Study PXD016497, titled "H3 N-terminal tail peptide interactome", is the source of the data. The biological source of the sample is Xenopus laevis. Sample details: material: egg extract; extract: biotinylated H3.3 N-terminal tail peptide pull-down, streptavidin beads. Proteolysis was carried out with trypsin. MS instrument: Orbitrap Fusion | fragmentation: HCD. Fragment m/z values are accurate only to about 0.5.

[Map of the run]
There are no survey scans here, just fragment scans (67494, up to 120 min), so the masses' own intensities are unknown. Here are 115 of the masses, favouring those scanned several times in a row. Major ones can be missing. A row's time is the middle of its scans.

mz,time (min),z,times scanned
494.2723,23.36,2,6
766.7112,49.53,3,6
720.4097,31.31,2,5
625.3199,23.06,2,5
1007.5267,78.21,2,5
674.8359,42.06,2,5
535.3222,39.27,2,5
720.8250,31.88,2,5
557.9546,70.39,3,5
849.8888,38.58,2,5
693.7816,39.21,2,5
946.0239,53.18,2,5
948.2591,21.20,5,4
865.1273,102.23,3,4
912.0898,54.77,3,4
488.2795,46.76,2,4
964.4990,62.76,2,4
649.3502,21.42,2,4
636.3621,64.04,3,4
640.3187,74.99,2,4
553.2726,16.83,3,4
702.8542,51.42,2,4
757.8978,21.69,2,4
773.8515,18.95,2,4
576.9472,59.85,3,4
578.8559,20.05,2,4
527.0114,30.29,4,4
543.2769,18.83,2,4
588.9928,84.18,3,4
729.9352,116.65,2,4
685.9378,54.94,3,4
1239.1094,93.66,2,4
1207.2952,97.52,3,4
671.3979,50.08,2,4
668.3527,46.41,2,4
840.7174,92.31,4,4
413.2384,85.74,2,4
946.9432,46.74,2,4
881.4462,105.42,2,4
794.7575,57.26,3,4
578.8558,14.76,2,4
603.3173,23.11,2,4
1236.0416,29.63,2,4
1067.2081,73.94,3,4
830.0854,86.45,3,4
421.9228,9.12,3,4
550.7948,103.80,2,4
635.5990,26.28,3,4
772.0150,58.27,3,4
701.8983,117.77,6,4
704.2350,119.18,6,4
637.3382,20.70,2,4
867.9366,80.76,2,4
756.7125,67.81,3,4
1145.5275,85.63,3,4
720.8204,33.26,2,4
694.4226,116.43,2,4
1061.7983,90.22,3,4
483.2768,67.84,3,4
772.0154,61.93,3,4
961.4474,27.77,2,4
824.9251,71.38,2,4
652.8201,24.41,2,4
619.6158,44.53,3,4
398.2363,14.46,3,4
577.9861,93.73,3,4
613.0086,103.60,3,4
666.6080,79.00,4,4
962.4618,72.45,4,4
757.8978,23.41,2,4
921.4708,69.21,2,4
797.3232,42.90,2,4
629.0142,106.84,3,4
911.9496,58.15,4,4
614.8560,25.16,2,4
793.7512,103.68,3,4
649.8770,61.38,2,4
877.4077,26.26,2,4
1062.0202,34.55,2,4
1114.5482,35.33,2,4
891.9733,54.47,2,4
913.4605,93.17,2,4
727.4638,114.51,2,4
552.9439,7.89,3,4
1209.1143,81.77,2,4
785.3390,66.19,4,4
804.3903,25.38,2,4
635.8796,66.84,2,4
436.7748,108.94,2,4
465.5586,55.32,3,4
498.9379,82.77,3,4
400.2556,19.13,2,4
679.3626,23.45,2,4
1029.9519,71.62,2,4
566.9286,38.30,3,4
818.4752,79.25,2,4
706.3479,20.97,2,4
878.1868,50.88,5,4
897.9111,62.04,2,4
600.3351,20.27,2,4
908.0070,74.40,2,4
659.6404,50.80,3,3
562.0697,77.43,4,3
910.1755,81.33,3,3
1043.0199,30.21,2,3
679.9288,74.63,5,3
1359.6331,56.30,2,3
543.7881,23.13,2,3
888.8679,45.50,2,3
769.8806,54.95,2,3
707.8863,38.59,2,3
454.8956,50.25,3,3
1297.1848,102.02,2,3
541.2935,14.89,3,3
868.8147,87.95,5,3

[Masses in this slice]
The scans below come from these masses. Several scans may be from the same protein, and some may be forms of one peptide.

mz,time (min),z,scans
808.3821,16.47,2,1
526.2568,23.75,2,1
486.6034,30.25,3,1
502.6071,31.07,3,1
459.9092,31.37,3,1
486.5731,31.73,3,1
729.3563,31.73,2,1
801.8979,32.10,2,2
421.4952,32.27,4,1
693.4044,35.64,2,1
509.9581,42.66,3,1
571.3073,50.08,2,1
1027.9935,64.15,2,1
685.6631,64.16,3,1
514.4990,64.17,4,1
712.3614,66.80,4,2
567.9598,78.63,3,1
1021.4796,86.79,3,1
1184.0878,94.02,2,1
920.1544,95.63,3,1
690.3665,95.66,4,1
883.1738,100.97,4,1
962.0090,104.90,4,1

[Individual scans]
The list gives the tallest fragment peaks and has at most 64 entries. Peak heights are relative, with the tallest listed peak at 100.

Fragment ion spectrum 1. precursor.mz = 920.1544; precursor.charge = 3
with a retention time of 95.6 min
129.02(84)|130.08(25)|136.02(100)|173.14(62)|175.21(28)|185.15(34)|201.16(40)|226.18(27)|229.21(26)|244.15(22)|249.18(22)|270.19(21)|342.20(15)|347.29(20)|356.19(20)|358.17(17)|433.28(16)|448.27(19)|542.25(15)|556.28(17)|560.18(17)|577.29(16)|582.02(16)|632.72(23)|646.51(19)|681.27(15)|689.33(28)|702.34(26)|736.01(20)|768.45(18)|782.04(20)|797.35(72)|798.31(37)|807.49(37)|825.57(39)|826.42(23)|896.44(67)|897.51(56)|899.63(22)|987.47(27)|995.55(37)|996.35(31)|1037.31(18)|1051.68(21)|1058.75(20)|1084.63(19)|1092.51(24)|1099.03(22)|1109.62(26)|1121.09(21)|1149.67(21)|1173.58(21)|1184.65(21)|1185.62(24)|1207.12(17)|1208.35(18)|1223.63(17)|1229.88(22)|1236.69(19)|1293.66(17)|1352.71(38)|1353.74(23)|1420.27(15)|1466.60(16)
Sequence: SLYSDKEKVEIIEDLVVGYETSLK as its M+1 isotope
Match confidence: fairly high
Fragment annotation: imm Y = 136.02; y1-H2O = 129.02; y7 = 797.35; y8 = 896.44; a2 = 173.14; b2 = 201.16; b14²⁺ = 825.57; y12 = 1352.71; y7 isotope = 798.31; y9 = 995.55; y12 isotope = 1353.74; y3 = 347.29; y4 = 448.27; y11 = 1223.63; y5 = 577.29; b4-H2O = 433.28

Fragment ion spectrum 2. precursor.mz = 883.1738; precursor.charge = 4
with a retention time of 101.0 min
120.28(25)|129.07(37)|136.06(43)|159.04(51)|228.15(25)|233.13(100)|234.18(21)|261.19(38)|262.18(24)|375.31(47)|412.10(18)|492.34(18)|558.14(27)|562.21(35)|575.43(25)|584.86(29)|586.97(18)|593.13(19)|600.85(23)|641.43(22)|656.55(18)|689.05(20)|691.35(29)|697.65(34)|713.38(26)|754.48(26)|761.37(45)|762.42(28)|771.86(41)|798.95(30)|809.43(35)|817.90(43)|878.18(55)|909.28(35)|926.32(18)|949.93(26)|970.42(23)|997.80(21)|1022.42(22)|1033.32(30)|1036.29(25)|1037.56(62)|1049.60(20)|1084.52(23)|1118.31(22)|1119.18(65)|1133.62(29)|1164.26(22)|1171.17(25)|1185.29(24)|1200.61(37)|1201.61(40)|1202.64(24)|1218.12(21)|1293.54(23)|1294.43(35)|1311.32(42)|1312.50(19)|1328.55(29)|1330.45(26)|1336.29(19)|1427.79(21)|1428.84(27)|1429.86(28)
Sequence: LFNMNDDGKEEPPTTLLWVQYYLAQHYDK as its M+1 isotope
Match confidence: medium
Not ruled out: LFNMNDDGKEEPPTTLLWVQ[Deamidated]YYLAQHYDK (very low); LFNMN[Deamidated]DDGKEEPPTTLLWVQYYLAQHYDK (very low)
Fragment annotation for the leading candidate: a2 = 233.13; y8 = 1037.56; imm W = 159.04; b3 = 375.31; y6 = 761.37; imm Y = 136.06; b2 = 261.19; y1-H2O = 129.07; y9 = 1200.61; y4 = 562.21; y10 or b22²⁺ = 1328.55; y6 isotope = 762.42; y2 = 262.18; b11 = 1293.54; y9²⁺ = 600.85; y11 = 1427.79

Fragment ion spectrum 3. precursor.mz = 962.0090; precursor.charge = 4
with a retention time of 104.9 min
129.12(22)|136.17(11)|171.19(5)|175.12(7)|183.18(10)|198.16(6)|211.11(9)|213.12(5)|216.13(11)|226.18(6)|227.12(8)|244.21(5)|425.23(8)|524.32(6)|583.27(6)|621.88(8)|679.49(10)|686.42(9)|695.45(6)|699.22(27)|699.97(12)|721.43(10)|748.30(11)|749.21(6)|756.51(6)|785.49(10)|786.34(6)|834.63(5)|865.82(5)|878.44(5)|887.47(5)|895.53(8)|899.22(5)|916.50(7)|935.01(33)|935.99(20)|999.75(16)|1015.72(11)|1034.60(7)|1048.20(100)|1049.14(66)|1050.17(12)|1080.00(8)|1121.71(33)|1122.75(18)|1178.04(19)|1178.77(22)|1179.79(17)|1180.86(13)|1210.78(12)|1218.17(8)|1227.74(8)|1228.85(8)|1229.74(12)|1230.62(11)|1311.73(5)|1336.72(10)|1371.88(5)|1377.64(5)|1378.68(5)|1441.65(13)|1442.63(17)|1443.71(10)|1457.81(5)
Sequence: NTVSGFNVLLKDTVLFPEGGGQPDDRGFIGEVPVLR as its M+2 isotope
Match confidence: fairly high
Fragment annotation: y20²⁺ = 1048.20; y21²⁺ = 1121.71; y18²⁺ = 935.01; y20³⁺ = 699.22; y22²⁺ = 1178.04; y19²⁺ = 999.75; y21³⁺ = 748.30; b2 = 216.13; y14²⁺ = 785.49; y12²⁺ = 679.49; y30³⁺ = 1080.00; y11²⁺ = 621.88; y23²⁺ = 1227.74; y1 = 175.12; y5 = 583.27; b2-H2O = 198.16

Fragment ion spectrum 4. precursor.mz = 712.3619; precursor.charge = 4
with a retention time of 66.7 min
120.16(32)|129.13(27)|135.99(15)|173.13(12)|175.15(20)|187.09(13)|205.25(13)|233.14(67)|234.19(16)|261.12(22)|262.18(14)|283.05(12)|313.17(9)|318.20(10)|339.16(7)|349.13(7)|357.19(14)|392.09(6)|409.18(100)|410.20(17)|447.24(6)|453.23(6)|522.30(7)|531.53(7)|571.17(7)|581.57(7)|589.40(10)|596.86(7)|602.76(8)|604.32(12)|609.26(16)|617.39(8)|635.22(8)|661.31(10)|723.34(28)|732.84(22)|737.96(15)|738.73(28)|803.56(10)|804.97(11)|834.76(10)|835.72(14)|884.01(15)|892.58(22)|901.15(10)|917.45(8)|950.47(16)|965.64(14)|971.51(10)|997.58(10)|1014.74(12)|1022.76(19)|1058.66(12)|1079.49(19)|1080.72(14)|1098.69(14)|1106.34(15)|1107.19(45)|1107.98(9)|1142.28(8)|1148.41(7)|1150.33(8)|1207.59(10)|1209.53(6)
Sequence: LFGETSPANFNNSFLKENINSIPHR
Match confidence: high
Fragment annotation: y3 = 409.18; a2 = 233.14; imm F = 120.16; y6 = 723.34; b2 = 261.12; y1 = 175.15; y17²⁺ = 1022.76; y9 = 1079.49; y3 isotope = 410.20; y5 = 609.26; y8 = 950.47; y16²⁺ = 965.64; y3²⁺ = 205.25; y10²⁺ = 604.32; y10 = 1207.59; y14²⁺ = 834.76; b3 = 318.20; b6 = 635.22; b9 = 917.45; y20²⁺ = 1150.33; b6-H2O = 617.39; y4 = 522.30; y3-NH3 = 392.09; b4 = 447.24

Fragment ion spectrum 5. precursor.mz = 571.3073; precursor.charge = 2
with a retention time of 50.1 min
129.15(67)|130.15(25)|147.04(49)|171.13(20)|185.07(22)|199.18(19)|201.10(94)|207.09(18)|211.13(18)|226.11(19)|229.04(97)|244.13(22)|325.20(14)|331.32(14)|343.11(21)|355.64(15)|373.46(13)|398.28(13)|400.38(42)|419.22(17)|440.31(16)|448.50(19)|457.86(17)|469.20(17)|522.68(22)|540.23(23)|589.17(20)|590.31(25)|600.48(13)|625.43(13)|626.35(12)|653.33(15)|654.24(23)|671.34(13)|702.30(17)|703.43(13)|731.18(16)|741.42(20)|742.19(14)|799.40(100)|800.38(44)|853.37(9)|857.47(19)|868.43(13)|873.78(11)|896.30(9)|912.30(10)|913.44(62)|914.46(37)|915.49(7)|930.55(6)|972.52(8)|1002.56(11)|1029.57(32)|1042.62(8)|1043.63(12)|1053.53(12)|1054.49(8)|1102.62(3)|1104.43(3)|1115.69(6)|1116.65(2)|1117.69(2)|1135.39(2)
Sequence: VENPLEEAIK
Match confidence: high
Fragment annotation: y7 = 799.40; b2 = 229.04; a2 = 201.10; y1-H2O = 129.15; y8 = 913.44; y1 = 147.04; y7 isotope = 800.38; y7²⁺ = 400.38; y8 isotope = 914.46; a6 = 654.24; b3 = 343.11; y5 = 589.17; b2-H2O = 211.13; y6 = 702.30; b4 = 440.31; y3 = 331.32; y9 = 1042.62

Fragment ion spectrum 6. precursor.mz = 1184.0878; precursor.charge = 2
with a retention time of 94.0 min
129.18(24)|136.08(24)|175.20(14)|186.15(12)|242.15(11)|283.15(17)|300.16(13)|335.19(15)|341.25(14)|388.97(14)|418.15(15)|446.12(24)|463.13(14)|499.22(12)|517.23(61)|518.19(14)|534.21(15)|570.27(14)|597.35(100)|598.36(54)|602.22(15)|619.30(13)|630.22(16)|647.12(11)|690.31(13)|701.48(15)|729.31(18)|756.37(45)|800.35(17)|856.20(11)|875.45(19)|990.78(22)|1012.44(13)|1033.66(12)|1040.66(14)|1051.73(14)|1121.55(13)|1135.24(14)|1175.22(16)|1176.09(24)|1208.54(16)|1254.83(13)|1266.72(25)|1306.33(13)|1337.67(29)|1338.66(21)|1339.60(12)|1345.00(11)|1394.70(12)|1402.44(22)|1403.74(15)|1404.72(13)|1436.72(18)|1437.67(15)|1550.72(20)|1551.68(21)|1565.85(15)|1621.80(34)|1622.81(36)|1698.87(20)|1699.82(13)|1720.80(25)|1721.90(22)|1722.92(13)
Sequence: QGNYAIVANVESMDYDPLIVR
Match confidence: high
Fragment annotation: y5 = 597.35; b5-NH3 = 517.23; y14 isotope = 1622.81; y14 = 1621.80; y11 = 1337.67; y15 = 1720.80; imm Y = 136.08; b4-NH3 = 446.12; y15 isotope = 1721.90; y13 isotope = 1551.68; y11 isotope = 1338.66; y13 = 1550.72; y7 = 875.45; b7-NH3 = 729.31; y12 = 1436.72; b8-NH3 = 800.35; b3-NH3 = 283.15; b6-NH3 = 630.22; prec-H2O²⁺ = 1175.22; y10 = 1208.54; b5 = 534.21; y12 isotope = 1437.67; b5-NH3 isotope = 518.19; b4 = 463.13; y1 = 175.20; a6 = 619.30; b10-H2O = 1012.44; y9 = 1121.55; b3 = 300.16; b2 = 186.15

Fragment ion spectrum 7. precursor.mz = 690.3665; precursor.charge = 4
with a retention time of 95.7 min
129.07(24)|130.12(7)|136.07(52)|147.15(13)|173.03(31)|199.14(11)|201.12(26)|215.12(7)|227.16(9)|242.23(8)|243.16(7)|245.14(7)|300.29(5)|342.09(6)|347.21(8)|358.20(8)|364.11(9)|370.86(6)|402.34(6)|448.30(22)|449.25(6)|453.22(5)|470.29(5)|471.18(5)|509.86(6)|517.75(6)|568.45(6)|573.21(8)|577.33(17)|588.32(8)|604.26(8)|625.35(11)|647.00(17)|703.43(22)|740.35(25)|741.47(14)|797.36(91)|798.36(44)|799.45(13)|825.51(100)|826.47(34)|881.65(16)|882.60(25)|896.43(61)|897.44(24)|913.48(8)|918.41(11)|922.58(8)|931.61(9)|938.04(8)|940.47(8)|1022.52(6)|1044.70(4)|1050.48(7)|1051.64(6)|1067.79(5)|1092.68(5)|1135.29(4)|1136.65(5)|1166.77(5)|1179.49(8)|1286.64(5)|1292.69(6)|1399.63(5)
Sequence: SLYSDKEKVEIIEDLVVGYETSLK as its M+1 isotope
Match confidence: high
Fragment annotation: b14²⁺ = 825.51; y7 = 797.36; y8 = 896.43; imm Y = 136.07; y7 isotope = 798.36; a2 = 173.03; b2 = 201.12; y6 = 740.35; y1-H2O = 129.07; y8 isotope = 897.44; b12²⁺ = 703.43; y4 = 448.30; y5 = 577.33; b11²⁺ = 647.00; y6 isotope = 741.47; y1 = 147.15; b3 = 364.11; b16²⁺ = 931.61; y2-H2O = 242.23; b10 = 1179.49; y3 = 347.21; b16-H2O²⁺ = 922.58; b9 = 1050.48; a9 = 1022.52; y4 isotope = 449.25; y6²⁺ = 370.86; b11 = 1292.69; b9 isotope = 1051.64

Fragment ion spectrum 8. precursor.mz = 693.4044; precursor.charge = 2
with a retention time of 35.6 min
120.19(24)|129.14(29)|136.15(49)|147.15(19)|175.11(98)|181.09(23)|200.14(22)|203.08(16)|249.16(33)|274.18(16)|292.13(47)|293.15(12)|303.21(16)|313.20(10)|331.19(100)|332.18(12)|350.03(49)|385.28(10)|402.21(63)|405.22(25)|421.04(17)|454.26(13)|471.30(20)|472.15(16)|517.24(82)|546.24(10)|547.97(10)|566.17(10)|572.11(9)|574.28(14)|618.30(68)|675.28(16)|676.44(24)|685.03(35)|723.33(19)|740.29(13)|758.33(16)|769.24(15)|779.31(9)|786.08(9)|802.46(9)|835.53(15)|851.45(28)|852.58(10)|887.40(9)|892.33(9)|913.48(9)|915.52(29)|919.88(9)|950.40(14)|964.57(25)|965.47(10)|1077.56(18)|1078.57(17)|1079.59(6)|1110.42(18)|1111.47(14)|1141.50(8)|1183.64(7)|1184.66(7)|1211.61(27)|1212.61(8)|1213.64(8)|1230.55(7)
Sequence: YQLLQLRPAQR
Match confidence: fairly high
Fragment annotation: y1 = 175.11; b2 = 292.13; b7 = 915.52; y7-NH3 = 851.45; b10 = 1211.61; b3 = 405.22; y8-NH3 = 964.57; y4 = 471.30; y2 = 303.21; b2-H2O = 274.18; y4-NH3 = 454.26; y7-NH3 isotope = 852.58; y8-NH3 isotope = 965.47; y9²⁺ = 547.97; b10 isotope = 1212.61; a10 = 1183.64

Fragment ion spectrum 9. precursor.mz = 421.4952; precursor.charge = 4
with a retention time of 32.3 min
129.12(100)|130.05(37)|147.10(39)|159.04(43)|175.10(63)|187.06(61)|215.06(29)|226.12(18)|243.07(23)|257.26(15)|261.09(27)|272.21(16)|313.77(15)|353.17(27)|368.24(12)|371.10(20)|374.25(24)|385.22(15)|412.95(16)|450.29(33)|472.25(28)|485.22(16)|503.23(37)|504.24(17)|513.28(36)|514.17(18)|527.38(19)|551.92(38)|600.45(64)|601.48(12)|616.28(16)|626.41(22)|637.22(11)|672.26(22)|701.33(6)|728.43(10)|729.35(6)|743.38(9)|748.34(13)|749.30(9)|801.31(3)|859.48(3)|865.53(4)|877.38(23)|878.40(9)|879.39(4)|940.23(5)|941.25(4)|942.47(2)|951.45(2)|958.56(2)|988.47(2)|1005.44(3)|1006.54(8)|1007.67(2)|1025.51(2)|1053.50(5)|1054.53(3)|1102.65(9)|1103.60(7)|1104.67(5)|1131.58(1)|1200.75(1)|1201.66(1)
Sequence: PSVSLPPKENALFKR
Match confidence: high
Fragment annotation: y10²⁺ = 600.45; y1 = 175.10; y9²⁺ = 551.92; y8²⁺ = 503.23; y3 = 450.29; b4-H2O = 353.17; y7 = 877.38; b4 = 371.10; y5-H2O = 616.28; y6 = 748.34; y9³⁺ = 368.24; y7 isotope = 878.40; y9 = 1102.65; y9 isotope = 1103.60; y7-H2O = 859.48; y8 = 1005.44; y8-NH3 = 988.47

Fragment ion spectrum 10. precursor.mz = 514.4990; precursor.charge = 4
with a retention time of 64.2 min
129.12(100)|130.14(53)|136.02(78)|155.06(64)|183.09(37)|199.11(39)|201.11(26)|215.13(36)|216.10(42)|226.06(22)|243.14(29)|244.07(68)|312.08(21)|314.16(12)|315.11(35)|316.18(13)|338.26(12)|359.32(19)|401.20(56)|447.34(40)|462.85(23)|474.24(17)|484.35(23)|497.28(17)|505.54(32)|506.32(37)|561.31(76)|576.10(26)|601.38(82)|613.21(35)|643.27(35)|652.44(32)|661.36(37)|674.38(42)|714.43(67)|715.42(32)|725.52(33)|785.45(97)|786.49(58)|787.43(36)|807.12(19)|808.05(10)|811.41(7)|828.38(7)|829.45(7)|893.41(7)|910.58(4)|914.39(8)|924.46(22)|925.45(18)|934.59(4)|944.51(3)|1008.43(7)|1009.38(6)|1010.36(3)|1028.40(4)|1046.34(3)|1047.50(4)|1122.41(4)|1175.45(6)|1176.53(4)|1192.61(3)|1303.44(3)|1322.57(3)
Sequence: EAELYKEALDHLCTYEK
Match confidence: high
Fragment annotation: y1-H2O = 129.12; imm Y = 136.02; y9²⁺ = 561.31; y7²⁺ = 447.34; b2-H2O = 183.09; y11²⁺ = 661.36; y5 = 643.27; y12²⁺ = 725.52; y14³⁺ = 576.10; b2 = 201.11; y12³⁺ = 484.35; b3-H2O = 312.08; y13²⁺ = 807.12; y7 = 893.41; y8 = 1008.43; y10-NH3 = 1175.45; b8 = 934.59; y10-NH3 isotope = 1176.53; b9 = 1047.50; y10 = 1192.61

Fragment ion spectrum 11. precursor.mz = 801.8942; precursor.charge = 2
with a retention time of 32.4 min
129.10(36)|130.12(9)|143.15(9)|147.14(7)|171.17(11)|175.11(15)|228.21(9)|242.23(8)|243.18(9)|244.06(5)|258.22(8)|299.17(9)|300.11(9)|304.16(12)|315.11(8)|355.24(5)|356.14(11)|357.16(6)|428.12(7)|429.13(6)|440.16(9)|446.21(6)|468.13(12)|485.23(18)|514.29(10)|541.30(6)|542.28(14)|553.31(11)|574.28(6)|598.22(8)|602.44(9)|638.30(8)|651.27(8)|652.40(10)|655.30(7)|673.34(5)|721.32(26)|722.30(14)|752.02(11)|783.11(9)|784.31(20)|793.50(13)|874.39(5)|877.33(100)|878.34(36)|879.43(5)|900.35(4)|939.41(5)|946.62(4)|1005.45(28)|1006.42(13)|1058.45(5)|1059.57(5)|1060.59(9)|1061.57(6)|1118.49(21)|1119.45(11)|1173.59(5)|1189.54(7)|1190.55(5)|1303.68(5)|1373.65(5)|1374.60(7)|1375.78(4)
Sequence: GLENALKPESMEER
Match confidence: high
Fragment annotation: y7 = 877.33; y7 isotope = 878.34; y8 = 1005.45; y9 = 1118.49; b5 = 485.23; y1 = 175.11; y8 isotope = 1006.42; b5-NH3 = 468.13; y2 = 304.16; b2 = 171.17; y9 isotope = 1119.45; y11²⁺ = 652.40; b3 = 300.11; a2 = 143.15; y5 = 651.27; b6 = 598.22; y10 = 1189.54; y11 = 1303.68; y10 isotope = 1190.55

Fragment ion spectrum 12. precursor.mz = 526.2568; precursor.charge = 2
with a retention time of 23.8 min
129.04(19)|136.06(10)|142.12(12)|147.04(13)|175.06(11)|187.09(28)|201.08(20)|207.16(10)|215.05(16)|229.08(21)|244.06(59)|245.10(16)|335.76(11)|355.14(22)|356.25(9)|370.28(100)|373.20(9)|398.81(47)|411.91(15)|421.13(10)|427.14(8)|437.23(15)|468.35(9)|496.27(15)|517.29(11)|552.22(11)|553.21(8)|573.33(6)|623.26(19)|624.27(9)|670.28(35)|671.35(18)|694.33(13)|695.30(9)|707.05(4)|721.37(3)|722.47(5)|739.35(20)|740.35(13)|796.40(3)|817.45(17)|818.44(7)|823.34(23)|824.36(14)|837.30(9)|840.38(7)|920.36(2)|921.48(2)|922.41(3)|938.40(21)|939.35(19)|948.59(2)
Sequence: LDEAADVYR
Match confidence: high
Fragment annotation: y7 = 823.34; y8 = 938.40; b2 = 229.08; a2 = 201.08; y5 = 623.26; y3 = 437.23; y7 isotope = 824.36; y6 = 694.33; y1 = 175.06; y4 = 552.22; prec-H2O²⁺ = 517.29; imm Y = 136.06; y5 isotope = 624.27; y8-H2O = 920.36

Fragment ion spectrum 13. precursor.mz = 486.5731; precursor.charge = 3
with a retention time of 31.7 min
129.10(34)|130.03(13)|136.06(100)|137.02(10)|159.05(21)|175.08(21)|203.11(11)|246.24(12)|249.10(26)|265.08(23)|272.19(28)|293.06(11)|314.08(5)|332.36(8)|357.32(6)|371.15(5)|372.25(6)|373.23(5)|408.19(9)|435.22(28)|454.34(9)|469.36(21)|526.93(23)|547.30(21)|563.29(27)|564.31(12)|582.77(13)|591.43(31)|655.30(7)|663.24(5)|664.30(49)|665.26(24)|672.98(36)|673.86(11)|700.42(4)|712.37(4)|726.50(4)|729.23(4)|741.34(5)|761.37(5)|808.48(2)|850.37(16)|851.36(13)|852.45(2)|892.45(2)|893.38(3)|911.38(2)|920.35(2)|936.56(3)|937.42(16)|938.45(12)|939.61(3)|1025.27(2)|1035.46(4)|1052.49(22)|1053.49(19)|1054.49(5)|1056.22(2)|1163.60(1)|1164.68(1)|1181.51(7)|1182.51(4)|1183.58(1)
Sequence: IYEDSWTKYPR
Match confidence: high
Fragment annotation: imm Y = 136.06; y5 = 664.30; y10²⁺ = 672.98; y9²⁺ = 591.43; y3 = 435.22; y2 = 272.19; y4 = 563.29; a2 = 249.10; y5 isotope = 665.26; y8²⁺ = 526.93; y8 = 1052.49; y7²⁺ = 469.36; imm W = 159.05; y1 = 175.08; y6 = 850.37; y7 = 937.42; y9-NH3²⁺ or y9-H2O²⁺ = 582.77; y4 isotope = 564.31; y7 isotope = 938.45; y9 = 1181.51; y9 isotope = 1182.51; y8-NH3 = 1035.46

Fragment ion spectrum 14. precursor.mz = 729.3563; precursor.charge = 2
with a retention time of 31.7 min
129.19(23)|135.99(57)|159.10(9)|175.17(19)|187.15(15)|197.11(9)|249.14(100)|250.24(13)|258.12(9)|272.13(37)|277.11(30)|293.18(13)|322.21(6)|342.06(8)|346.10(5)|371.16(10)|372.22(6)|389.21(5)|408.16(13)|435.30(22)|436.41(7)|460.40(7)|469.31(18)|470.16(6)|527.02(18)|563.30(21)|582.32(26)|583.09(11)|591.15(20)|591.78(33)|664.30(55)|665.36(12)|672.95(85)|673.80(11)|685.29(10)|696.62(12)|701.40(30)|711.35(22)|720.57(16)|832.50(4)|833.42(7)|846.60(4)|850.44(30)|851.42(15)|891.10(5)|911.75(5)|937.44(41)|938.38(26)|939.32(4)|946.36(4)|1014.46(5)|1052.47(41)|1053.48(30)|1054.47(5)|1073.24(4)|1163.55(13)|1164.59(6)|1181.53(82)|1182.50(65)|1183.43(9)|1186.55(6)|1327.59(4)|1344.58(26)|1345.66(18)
Same neutral mass as scan 13, at another charge and at about the same time. The peaks in common include that scan's y6, y7, y7²⁺, y8, y8²⁺, y9, y9²⁺ and y10²⁺.
Sequence: IYEDSWTKYPR
Match confidence: high
Fragment annotation: a2 = 249.14; y10²⁺ = 672.95; y9 = 1181.53; y9 isotope = 1182.50; imm Y = 135.99; y5 = 664.30; y7 = 937.44; y8 = 1052.47; y2 = 272.13; y9²⁺ = 591.78; y8 isotope = 1053.48; b2 = 277.11; y6 = 850.44; y7 isotope = 938.38; y9-H2O²⁺ = 582.32; y10 = 1344.58; y3 = 435.30; y4 = 563.30; y1 = 175.17; y10 isotope = 1345.66; y8²⁺ = 527.02; y7²⁺ = 469.31; prec-H2O²⁺ = 720.57; y6 isotope = 851.42; y9-H2O = 1163.55; y5 isotope = 665.36; imm W = 159.10; y7-H2O²⁺ = 460.40; y6-NH3 = 833.42; y3 isotope = 436.41; b9 = 1186.55; b3-NH3 = 389.21; y6-H2O = 832.50; y10-NH3 = 1327.59

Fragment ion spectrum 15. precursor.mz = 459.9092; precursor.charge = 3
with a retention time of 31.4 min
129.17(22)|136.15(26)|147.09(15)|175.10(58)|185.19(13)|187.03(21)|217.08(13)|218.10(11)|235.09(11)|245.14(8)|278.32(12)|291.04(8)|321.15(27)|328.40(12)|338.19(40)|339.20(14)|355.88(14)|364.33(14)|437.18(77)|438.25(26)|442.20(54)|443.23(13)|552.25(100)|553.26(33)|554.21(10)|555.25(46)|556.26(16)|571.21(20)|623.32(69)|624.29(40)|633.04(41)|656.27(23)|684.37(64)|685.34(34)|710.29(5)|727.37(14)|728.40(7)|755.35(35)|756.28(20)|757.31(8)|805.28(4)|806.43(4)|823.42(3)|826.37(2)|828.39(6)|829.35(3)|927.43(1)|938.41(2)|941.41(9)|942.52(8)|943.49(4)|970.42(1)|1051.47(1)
Relative to scan 12, this peptide measures about 326.21 Da heavier. The peaks in common include that scan's y1, y3, y4, y5, y7 and y8. Shifted by that mass: that scan's b2 to 555.25 (b5 here).
Sequence: LGRLDEAADVYR
Match confidence: high
Fragment annotation: y4 = 552.25; y3 = 437.18; y5 = 623.32; b6 = 684.37; y1 = 175.10; b5 = 555.25; y11²⁺ = 633.04; y2 = 338.19; b7 = 755.35; b6 isotope = 685.34; y4 isotope = 553.26; y2-NH3 = 321.15; y3 isotope = 438.25; imm Y = 136.15; b7 isotope = 756.28; b5 isotope = 556.26; b5²⁺ = 278.32; b9 = 941.41; y7-H2O = 805.28; y7 = 823.42; b8 = 826.37; y8 = 938.41; y9 = 1051.47

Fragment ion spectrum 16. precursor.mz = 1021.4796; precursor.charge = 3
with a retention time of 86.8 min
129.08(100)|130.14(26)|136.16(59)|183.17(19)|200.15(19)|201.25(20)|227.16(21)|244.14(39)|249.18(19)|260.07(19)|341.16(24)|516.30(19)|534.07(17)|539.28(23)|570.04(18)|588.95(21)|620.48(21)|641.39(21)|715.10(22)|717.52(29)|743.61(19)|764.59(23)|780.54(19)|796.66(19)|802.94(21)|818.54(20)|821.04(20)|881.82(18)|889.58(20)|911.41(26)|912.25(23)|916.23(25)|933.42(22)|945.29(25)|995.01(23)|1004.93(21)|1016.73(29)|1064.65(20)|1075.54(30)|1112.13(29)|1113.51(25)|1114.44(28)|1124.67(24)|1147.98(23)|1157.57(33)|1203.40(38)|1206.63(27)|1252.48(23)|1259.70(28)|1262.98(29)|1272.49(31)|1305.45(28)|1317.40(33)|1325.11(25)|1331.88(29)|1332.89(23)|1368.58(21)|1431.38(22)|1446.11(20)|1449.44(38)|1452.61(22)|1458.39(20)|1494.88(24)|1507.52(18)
Sequence: unassigned

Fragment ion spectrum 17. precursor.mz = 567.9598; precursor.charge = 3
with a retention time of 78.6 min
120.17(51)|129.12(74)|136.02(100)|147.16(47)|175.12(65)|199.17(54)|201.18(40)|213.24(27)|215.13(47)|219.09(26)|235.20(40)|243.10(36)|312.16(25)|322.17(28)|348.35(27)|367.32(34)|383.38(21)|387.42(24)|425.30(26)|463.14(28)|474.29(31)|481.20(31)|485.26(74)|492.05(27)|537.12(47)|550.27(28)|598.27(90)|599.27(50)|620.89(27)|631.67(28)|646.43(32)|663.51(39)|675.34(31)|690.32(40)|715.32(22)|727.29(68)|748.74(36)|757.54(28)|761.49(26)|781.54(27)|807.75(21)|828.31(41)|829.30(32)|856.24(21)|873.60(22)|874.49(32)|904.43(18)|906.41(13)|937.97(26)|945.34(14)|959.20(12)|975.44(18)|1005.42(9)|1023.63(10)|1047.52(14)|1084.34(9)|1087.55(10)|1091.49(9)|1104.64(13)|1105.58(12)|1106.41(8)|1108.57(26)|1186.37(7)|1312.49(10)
Sequence: IETHLYAFEIYFR
Match confidence: high
Fragment annotation: imm Y = 136.02; y4 = 598.27; y3 = 485.26; y5 = 727.29; y1 = 175.12; imm F = 120.17; a2 = 215.13; b7 = 828.31; b2 = 243.10; y6 = 874.49; b4 = 481.20; b4-H2O = 463.14; y2 = 322.17; y8 = 1108.57; b8 = 975.44; y7 = 945.34; b9 = 1104.64; y8-NH3 = 1091.49

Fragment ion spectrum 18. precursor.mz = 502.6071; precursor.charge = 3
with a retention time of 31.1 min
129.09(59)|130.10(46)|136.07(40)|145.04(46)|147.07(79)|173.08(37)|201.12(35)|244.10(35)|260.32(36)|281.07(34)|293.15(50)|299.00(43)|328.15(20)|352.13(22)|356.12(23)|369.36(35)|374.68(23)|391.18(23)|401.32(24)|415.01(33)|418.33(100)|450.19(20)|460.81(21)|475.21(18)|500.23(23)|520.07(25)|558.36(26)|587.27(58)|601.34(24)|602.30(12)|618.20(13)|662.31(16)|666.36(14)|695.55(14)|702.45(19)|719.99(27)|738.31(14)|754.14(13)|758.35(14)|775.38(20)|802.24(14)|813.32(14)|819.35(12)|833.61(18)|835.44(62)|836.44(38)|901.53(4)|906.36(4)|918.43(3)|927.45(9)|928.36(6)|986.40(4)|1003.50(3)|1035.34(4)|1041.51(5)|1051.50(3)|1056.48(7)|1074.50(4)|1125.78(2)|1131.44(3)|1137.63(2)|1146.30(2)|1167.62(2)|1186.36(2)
Sequence: ENLNSIPHQLAAAK
Match confidence: high
Fragment annotation: y8²⁺ = 418.33; y1 = 147.07; y8 = 835.44; y1-H2O = 129.09; y3²⁺ = 145.04; y8 isotope = 836.44; y2-NH3 = 201.12; b2 = 244.10; b5 = 558.36; y6 = 601.34; y9²⁺ = 475.21; y7 = 738.31; y6 isotope = 602.30

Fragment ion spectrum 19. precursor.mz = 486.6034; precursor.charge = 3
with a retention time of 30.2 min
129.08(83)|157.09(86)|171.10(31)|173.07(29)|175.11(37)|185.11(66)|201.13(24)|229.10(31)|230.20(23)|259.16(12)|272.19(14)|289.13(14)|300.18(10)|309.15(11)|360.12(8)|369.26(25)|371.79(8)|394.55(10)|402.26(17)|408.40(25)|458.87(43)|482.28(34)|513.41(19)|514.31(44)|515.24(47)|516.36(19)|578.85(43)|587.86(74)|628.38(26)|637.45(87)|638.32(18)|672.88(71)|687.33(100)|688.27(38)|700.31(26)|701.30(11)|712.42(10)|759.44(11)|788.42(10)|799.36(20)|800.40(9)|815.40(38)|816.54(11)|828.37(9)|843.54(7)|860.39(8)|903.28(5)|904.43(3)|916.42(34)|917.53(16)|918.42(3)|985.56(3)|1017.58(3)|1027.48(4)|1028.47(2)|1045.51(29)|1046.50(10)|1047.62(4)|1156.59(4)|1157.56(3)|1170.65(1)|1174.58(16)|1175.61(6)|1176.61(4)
Sequence: LAVEETKGDLLNR
Match confidence: high
Fragment annotation: y6 = 687.33; y11²⁺ = 637.45; a2 or y1-H2O = 157.09; y10²⁺ = 587.86; y12²⁺ = 672.88; b2 = 185.11; y4 = 515.24; y8²⁺ = 458.87; y7 = 815.40; y6 isotope = 688.27; y1 = 175.11; y8 = 916.42; y9 = 1045.51; y11-H2O²⁺ = 628.38; y7²⁺ = 408.40; y4 isotope = 516.36; y3 = 402.26; y10 = 1174.58; y8 isotope = 917.53; y2 = 289.13; y7 isotope = 816.54; y9 isotope = 1046.50; b8 = 828.37; y10 isotope = 1175.61; y9-H2O = 1027.48; y10-H2O = 1156.59

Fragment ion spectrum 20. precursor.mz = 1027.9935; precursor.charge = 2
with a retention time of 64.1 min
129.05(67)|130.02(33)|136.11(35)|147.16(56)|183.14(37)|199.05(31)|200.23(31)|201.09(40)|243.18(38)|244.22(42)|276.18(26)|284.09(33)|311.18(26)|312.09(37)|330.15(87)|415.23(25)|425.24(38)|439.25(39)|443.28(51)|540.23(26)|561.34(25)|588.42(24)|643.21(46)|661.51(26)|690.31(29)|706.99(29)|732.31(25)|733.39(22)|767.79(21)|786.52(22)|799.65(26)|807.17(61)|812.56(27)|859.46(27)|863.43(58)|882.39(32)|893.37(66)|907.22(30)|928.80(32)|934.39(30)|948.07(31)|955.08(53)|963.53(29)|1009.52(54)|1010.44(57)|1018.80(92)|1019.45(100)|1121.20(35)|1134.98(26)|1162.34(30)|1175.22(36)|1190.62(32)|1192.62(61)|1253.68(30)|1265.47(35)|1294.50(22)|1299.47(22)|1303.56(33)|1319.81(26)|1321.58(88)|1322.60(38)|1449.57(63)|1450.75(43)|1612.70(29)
The same neutral mass as scan 10, at another charge and at about the same time. Shared peaks include that scan's b2, b8, y5, y7, y9²⁺, y10, y11²⁺ and y13²⁺.
Sequence: EAELYKEALDHLCTYEK
Match confidence: high
Fragment annotation: prec-H2O²⁺ = 1018.80; y11 = 1321.58; b3 = 330.15; y1-H2O = 129.05; y7 = 893.37; y12 = 1449.57; y13²⁺ = 807.17; y10 = 1192.62; b7 = 863.43; y1 = 147.16; b4 = 443.28; y5 = 643.21; y12 isotope = 1450.75; b2 = 201.09; y3 = 439.25; y11 isotope = 1322.60; b4-H2O = 425.24; b2-H2O = 183.14; b3-H2O = 312.09; imm Y = 136.11; b8 = 934.39; y16²⁺ = 963.53; y13 = 1612.70; b12²⁺ = 706.99; y4 = 540.23; y11²⁺ = 661.51; y2 = 276.18; y9²⁺ = 561.34; a4 = 415.23

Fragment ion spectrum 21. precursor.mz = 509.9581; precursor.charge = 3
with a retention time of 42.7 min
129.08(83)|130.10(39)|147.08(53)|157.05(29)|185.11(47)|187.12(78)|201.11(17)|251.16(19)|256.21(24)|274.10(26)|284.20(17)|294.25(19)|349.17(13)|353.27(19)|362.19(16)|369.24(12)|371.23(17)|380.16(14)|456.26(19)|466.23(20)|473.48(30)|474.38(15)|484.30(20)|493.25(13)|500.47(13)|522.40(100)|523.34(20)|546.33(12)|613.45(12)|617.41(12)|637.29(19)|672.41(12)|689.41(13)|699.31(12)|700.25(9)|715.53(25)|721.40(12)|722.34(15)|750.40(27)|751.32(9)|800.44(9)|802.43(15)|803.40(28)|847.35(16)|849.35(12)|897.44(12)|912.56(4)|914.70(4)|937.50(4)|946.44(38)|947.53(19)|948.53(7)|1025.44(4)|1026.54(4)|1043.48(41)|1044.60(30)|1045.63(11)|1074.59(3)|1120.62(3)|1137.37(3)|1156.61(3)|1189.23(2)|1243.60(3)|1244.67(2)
Sequence: PSVSLPPKENALFK as its M+1 isotope
Match confidence: high
Fragment annotation: y9²⁺ = 522.40; y1-H2O = 129.08; y1 = 147.08; b2 = 185.11; y9 = 1043.48; y8 = 946.44; y9 isotope = 1044.60; a2 = 157.05; y13²⁺ = 715.53; a3 = 256.21; b5 = 484.30; b5-H2O = 466.23; b4-H2O = 353.27; y2 = 294.25; a5 = 456.26; y8 isotope = 947.53; b3 = 284.20; b4 = 371.23; y7 = 849.35; b12²⁺ = 617.41; y6 = 721.40; y11-H2O²⁺ = 613.45; y9-H2O = 1025.44; y10 = 1156.61; y11 = 1243.60; b11 = 1120.62; y11 isotope = 1244.67

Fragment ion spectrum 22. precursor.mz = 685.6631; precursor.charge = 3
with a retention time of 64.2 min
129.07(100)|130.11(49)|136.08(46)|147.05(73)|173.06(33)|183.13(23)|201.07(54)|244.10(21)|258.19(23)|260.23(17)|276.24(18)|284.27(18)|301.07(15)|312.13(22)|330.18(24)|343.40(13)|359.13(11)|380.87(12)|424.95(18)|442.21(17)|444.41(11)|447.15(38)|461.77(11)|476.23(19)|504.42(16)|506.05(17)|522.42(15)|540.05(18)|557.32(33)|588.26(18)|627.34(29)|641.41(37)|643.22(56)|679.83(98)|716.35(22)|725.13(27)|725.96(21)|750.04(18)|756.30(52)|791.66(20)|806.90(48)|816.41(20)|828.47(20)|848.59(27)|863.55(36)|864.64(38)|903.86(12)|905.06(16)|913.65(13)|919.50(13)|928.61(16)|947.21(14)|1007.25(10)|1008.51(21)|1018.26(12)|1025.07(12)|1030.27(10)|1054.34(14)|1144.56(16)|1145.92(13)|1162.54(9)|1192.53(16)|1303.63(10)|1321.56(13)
The same neutral mass as scan 10, in a different charge state and at about the same time. Shared peaks include scan 10's b2, y5, y7²⁺, y8, y10 and y13²⁺.
Sequence: EAELYKEALDHLCTYEK
Match confidence: high
Fragment annotation: y1-H2O = 129.07; prec-H2O³⁺ = 679.83; y1 = 147.05; y5 = 643.22; b2 = 201.07; y6 = 756.30; y13²⁺ = 806.90; imm Y = 136.08; y7²⁺ = 447.15; b11-H2O²⁺ = 641.41; y14²⁺ or b7 = 863.55; a2 = 173.06; b3 = 330.18; y2-H2O = 258.19; b2-H2O = 183.13; b3-H2O = 312.13; b6-H2O or y12-H2O²⁺ = 716.35; y8 = 1008.51; y4 or b14³⁺ = 540.05; y2 = 276.24; b13³⁺ = 506.05; b10-H2O = 1144.56; y10 = 1192.53; y11 = 1321.56; b10 = 1162.54

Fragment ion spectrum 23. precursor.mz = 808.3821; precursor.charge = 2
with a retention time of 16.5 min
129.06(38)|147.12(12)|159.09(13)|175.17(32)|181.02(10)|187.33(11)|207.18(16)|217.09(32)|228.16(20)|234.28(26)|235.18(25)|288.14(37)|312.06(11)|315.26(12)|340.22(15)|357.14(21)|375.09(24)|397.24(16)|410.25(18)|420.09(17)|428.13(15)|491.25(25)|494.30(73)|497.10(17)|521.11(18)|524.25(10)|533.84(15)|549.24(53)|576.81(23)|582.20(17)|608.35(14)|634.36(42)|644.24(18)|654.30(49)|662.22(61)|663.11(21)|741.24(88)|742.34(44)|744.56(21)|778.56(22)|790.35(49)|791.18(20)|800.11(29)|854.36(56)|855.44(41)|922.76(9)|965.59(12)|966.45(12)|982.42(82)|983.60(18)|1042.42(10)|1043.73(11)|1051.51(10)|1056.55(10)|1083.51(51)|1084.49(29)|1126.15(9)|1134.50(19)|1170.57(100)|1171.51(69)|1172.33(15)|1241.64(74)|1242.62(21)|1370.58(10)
Sequence: ASSEASTQLSYASTGR
Match confidence: high
Fragment annotation: y11 = 1170.57; y7 = 741.24; y9 = 982.42; y12 = 1241.64; y11 isotope = 1171.51; y8 = 854.36; y10 = 1083.51; y6 = 654.30; y7 isotope = 742.34; b7 = 634.36; y1 = 175.17; y10 isotope = 1084.49; y5 = 491.25; b4 = 375.09; y11-H2O²⁺ = 576.81; b4-H2O = 357.14; y12 isotope = 1242.62; b3-H2O = 228.16; y9 isotope = 983.60; y4 = 420.09; b5-H2O = 428.13; b2 = 159.09; y13 = 1370.58

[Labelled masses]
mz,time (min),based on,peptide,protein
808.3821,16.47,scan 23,ASSEASTQLSYASTGR,Exocyst complex component Sec8 (Q52KN6)
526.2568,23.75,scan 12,LDEAADVYR,"N-alpha-acetyltransferase 15, NatA auxiliary subunit (A0A974DZH3)"
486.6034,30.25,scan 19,LAVEETKGDLLNR,"N-alpha-acetyltransferase 15, NatA auxiliary subunit (A0A974DZH3)"
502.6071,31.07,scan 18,ENLNSIPHQLAAAK,"a variant or close relative of N-alpha-acetyltransferase 15, NatA auxiliary subunit (A0A974DZH3)"
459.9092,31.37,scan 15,LGRLDEAADVYR,"N-alpha-acetyltransferase 15, NatA auxiliary subunit (A0A974DZH3)"
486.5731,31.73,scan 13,IYEDSWTKYPR,"N-alpha-acetyltransferase 15, NatA auxiliary subunit (A0A974DZH3)"
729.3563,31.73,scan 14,IYEDSWTKYPR,"N-alpha-acetyltransferase 15, NatA auxiliary subunit (A0A974DZH3)"
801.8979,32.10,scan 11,GLENALKPESMEER,"a variant or close relative of N-alpha-acetyltransferase 15, NatA auxiliary subunit (A0A974DZH3)"
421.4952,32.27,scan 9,PSVSLPPKENALFKR,"N-alpha-acetyltransferase 15, NatA auxiliary subunit (A0A974DZH3)"
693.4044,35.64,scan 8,YQLLQLRPAQR,"N-alpha-acetyltransferase 15, NatA auxiliary subunit (A0A974DZH3)"
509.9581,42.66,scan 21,PSVSLPPKENALFK as its M+1 isotope,"N-alpha-acetyltransferase 15, NatA auxiliary subunit (A0A974DZH3)"
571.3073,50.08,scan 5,VENPLEEAIK,"N-alpha-acetyltransferase 15, NatA auxiliary subunit (A0A974DZH3)"
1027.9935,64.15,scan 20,EAELYKEALDHLCTYEK,"N-alpha-acetyltransferase 15, NatA auxiliary subunit (A0A974DZH3)"
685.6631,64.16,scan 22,EAELYKEALDHLCTYEK,"N-alpha-acetyltransferase 15, NatA auxiliary subunit (A0A974DZH3)"
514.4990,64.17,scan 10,EAELYKEALDHLCTYEK,"N-alpha-acetyltransferase 15, NatA auxiliary subunit (A0A974DZH3)"
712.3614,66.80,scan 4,LFGETSPANFNNSFLKENINSIPHR,"N-alpha-acetyltransferase 15, NatA auxiliary subunit (A0A974DZH3)"
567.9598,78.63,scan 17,IETHLYAFEIYFR,"N-alpha-acetyltransferase 15, NatA auxiliary subunit (A0A974DZH3)"
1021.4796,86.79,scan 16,unassigned,-
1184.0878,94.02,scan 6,QGNYAIVANVESMDYDPLIVR,Exocyst complex component Sec8 (Q52KN6)
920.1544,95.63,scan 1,SLYSDKEKVEIIEDLVVGYETSLK as its M+1 isotope,"N-alpha-acetyltransferase 15, NatA auxiliary subunit (A0A974DZH3)"
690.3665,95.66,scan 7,SLYSDKEKVEIIEDLVVGYETSLK as its M+1 isotope,"N-alpha-acetyltransferase 15, NatA auxiliary subunit (A0A974DZH3)"
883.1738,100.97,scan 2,LFNMNDDGKEEPPTTLLWVQYYLAQHYDK as its M+1 isotope (uncertain),"N-alpha-acetyltransferase 15, NatA auxiliary subunit (A0A974DZH3), if the peptide is right"
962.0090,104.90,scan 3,NTVSGFNVLLKDTVLFPEGGGQPDDRGFIGEVPVLR as its M+2 isotope,aarsd1-a (or a close relative)

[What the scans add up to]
- Scans 1, 4, 5, 7, 8, 9, 10, 11, 12, 13, 14, 15, 17, 18, 19, 20, 21 and 22: 14 peptides of N-alpha-acetyltransferase 15, NatA auxiliary subunit (XELAEV_18005568mg, A0A974DZH3) or of its close relatives. Scan 2 may belong here too.
- Scans 6 and 23: 2 peptides of Exocyst complex component Sec8 (LOC779032, Q52KN6). These scans cover residues 426-441 and 813-833 of its 991 residues.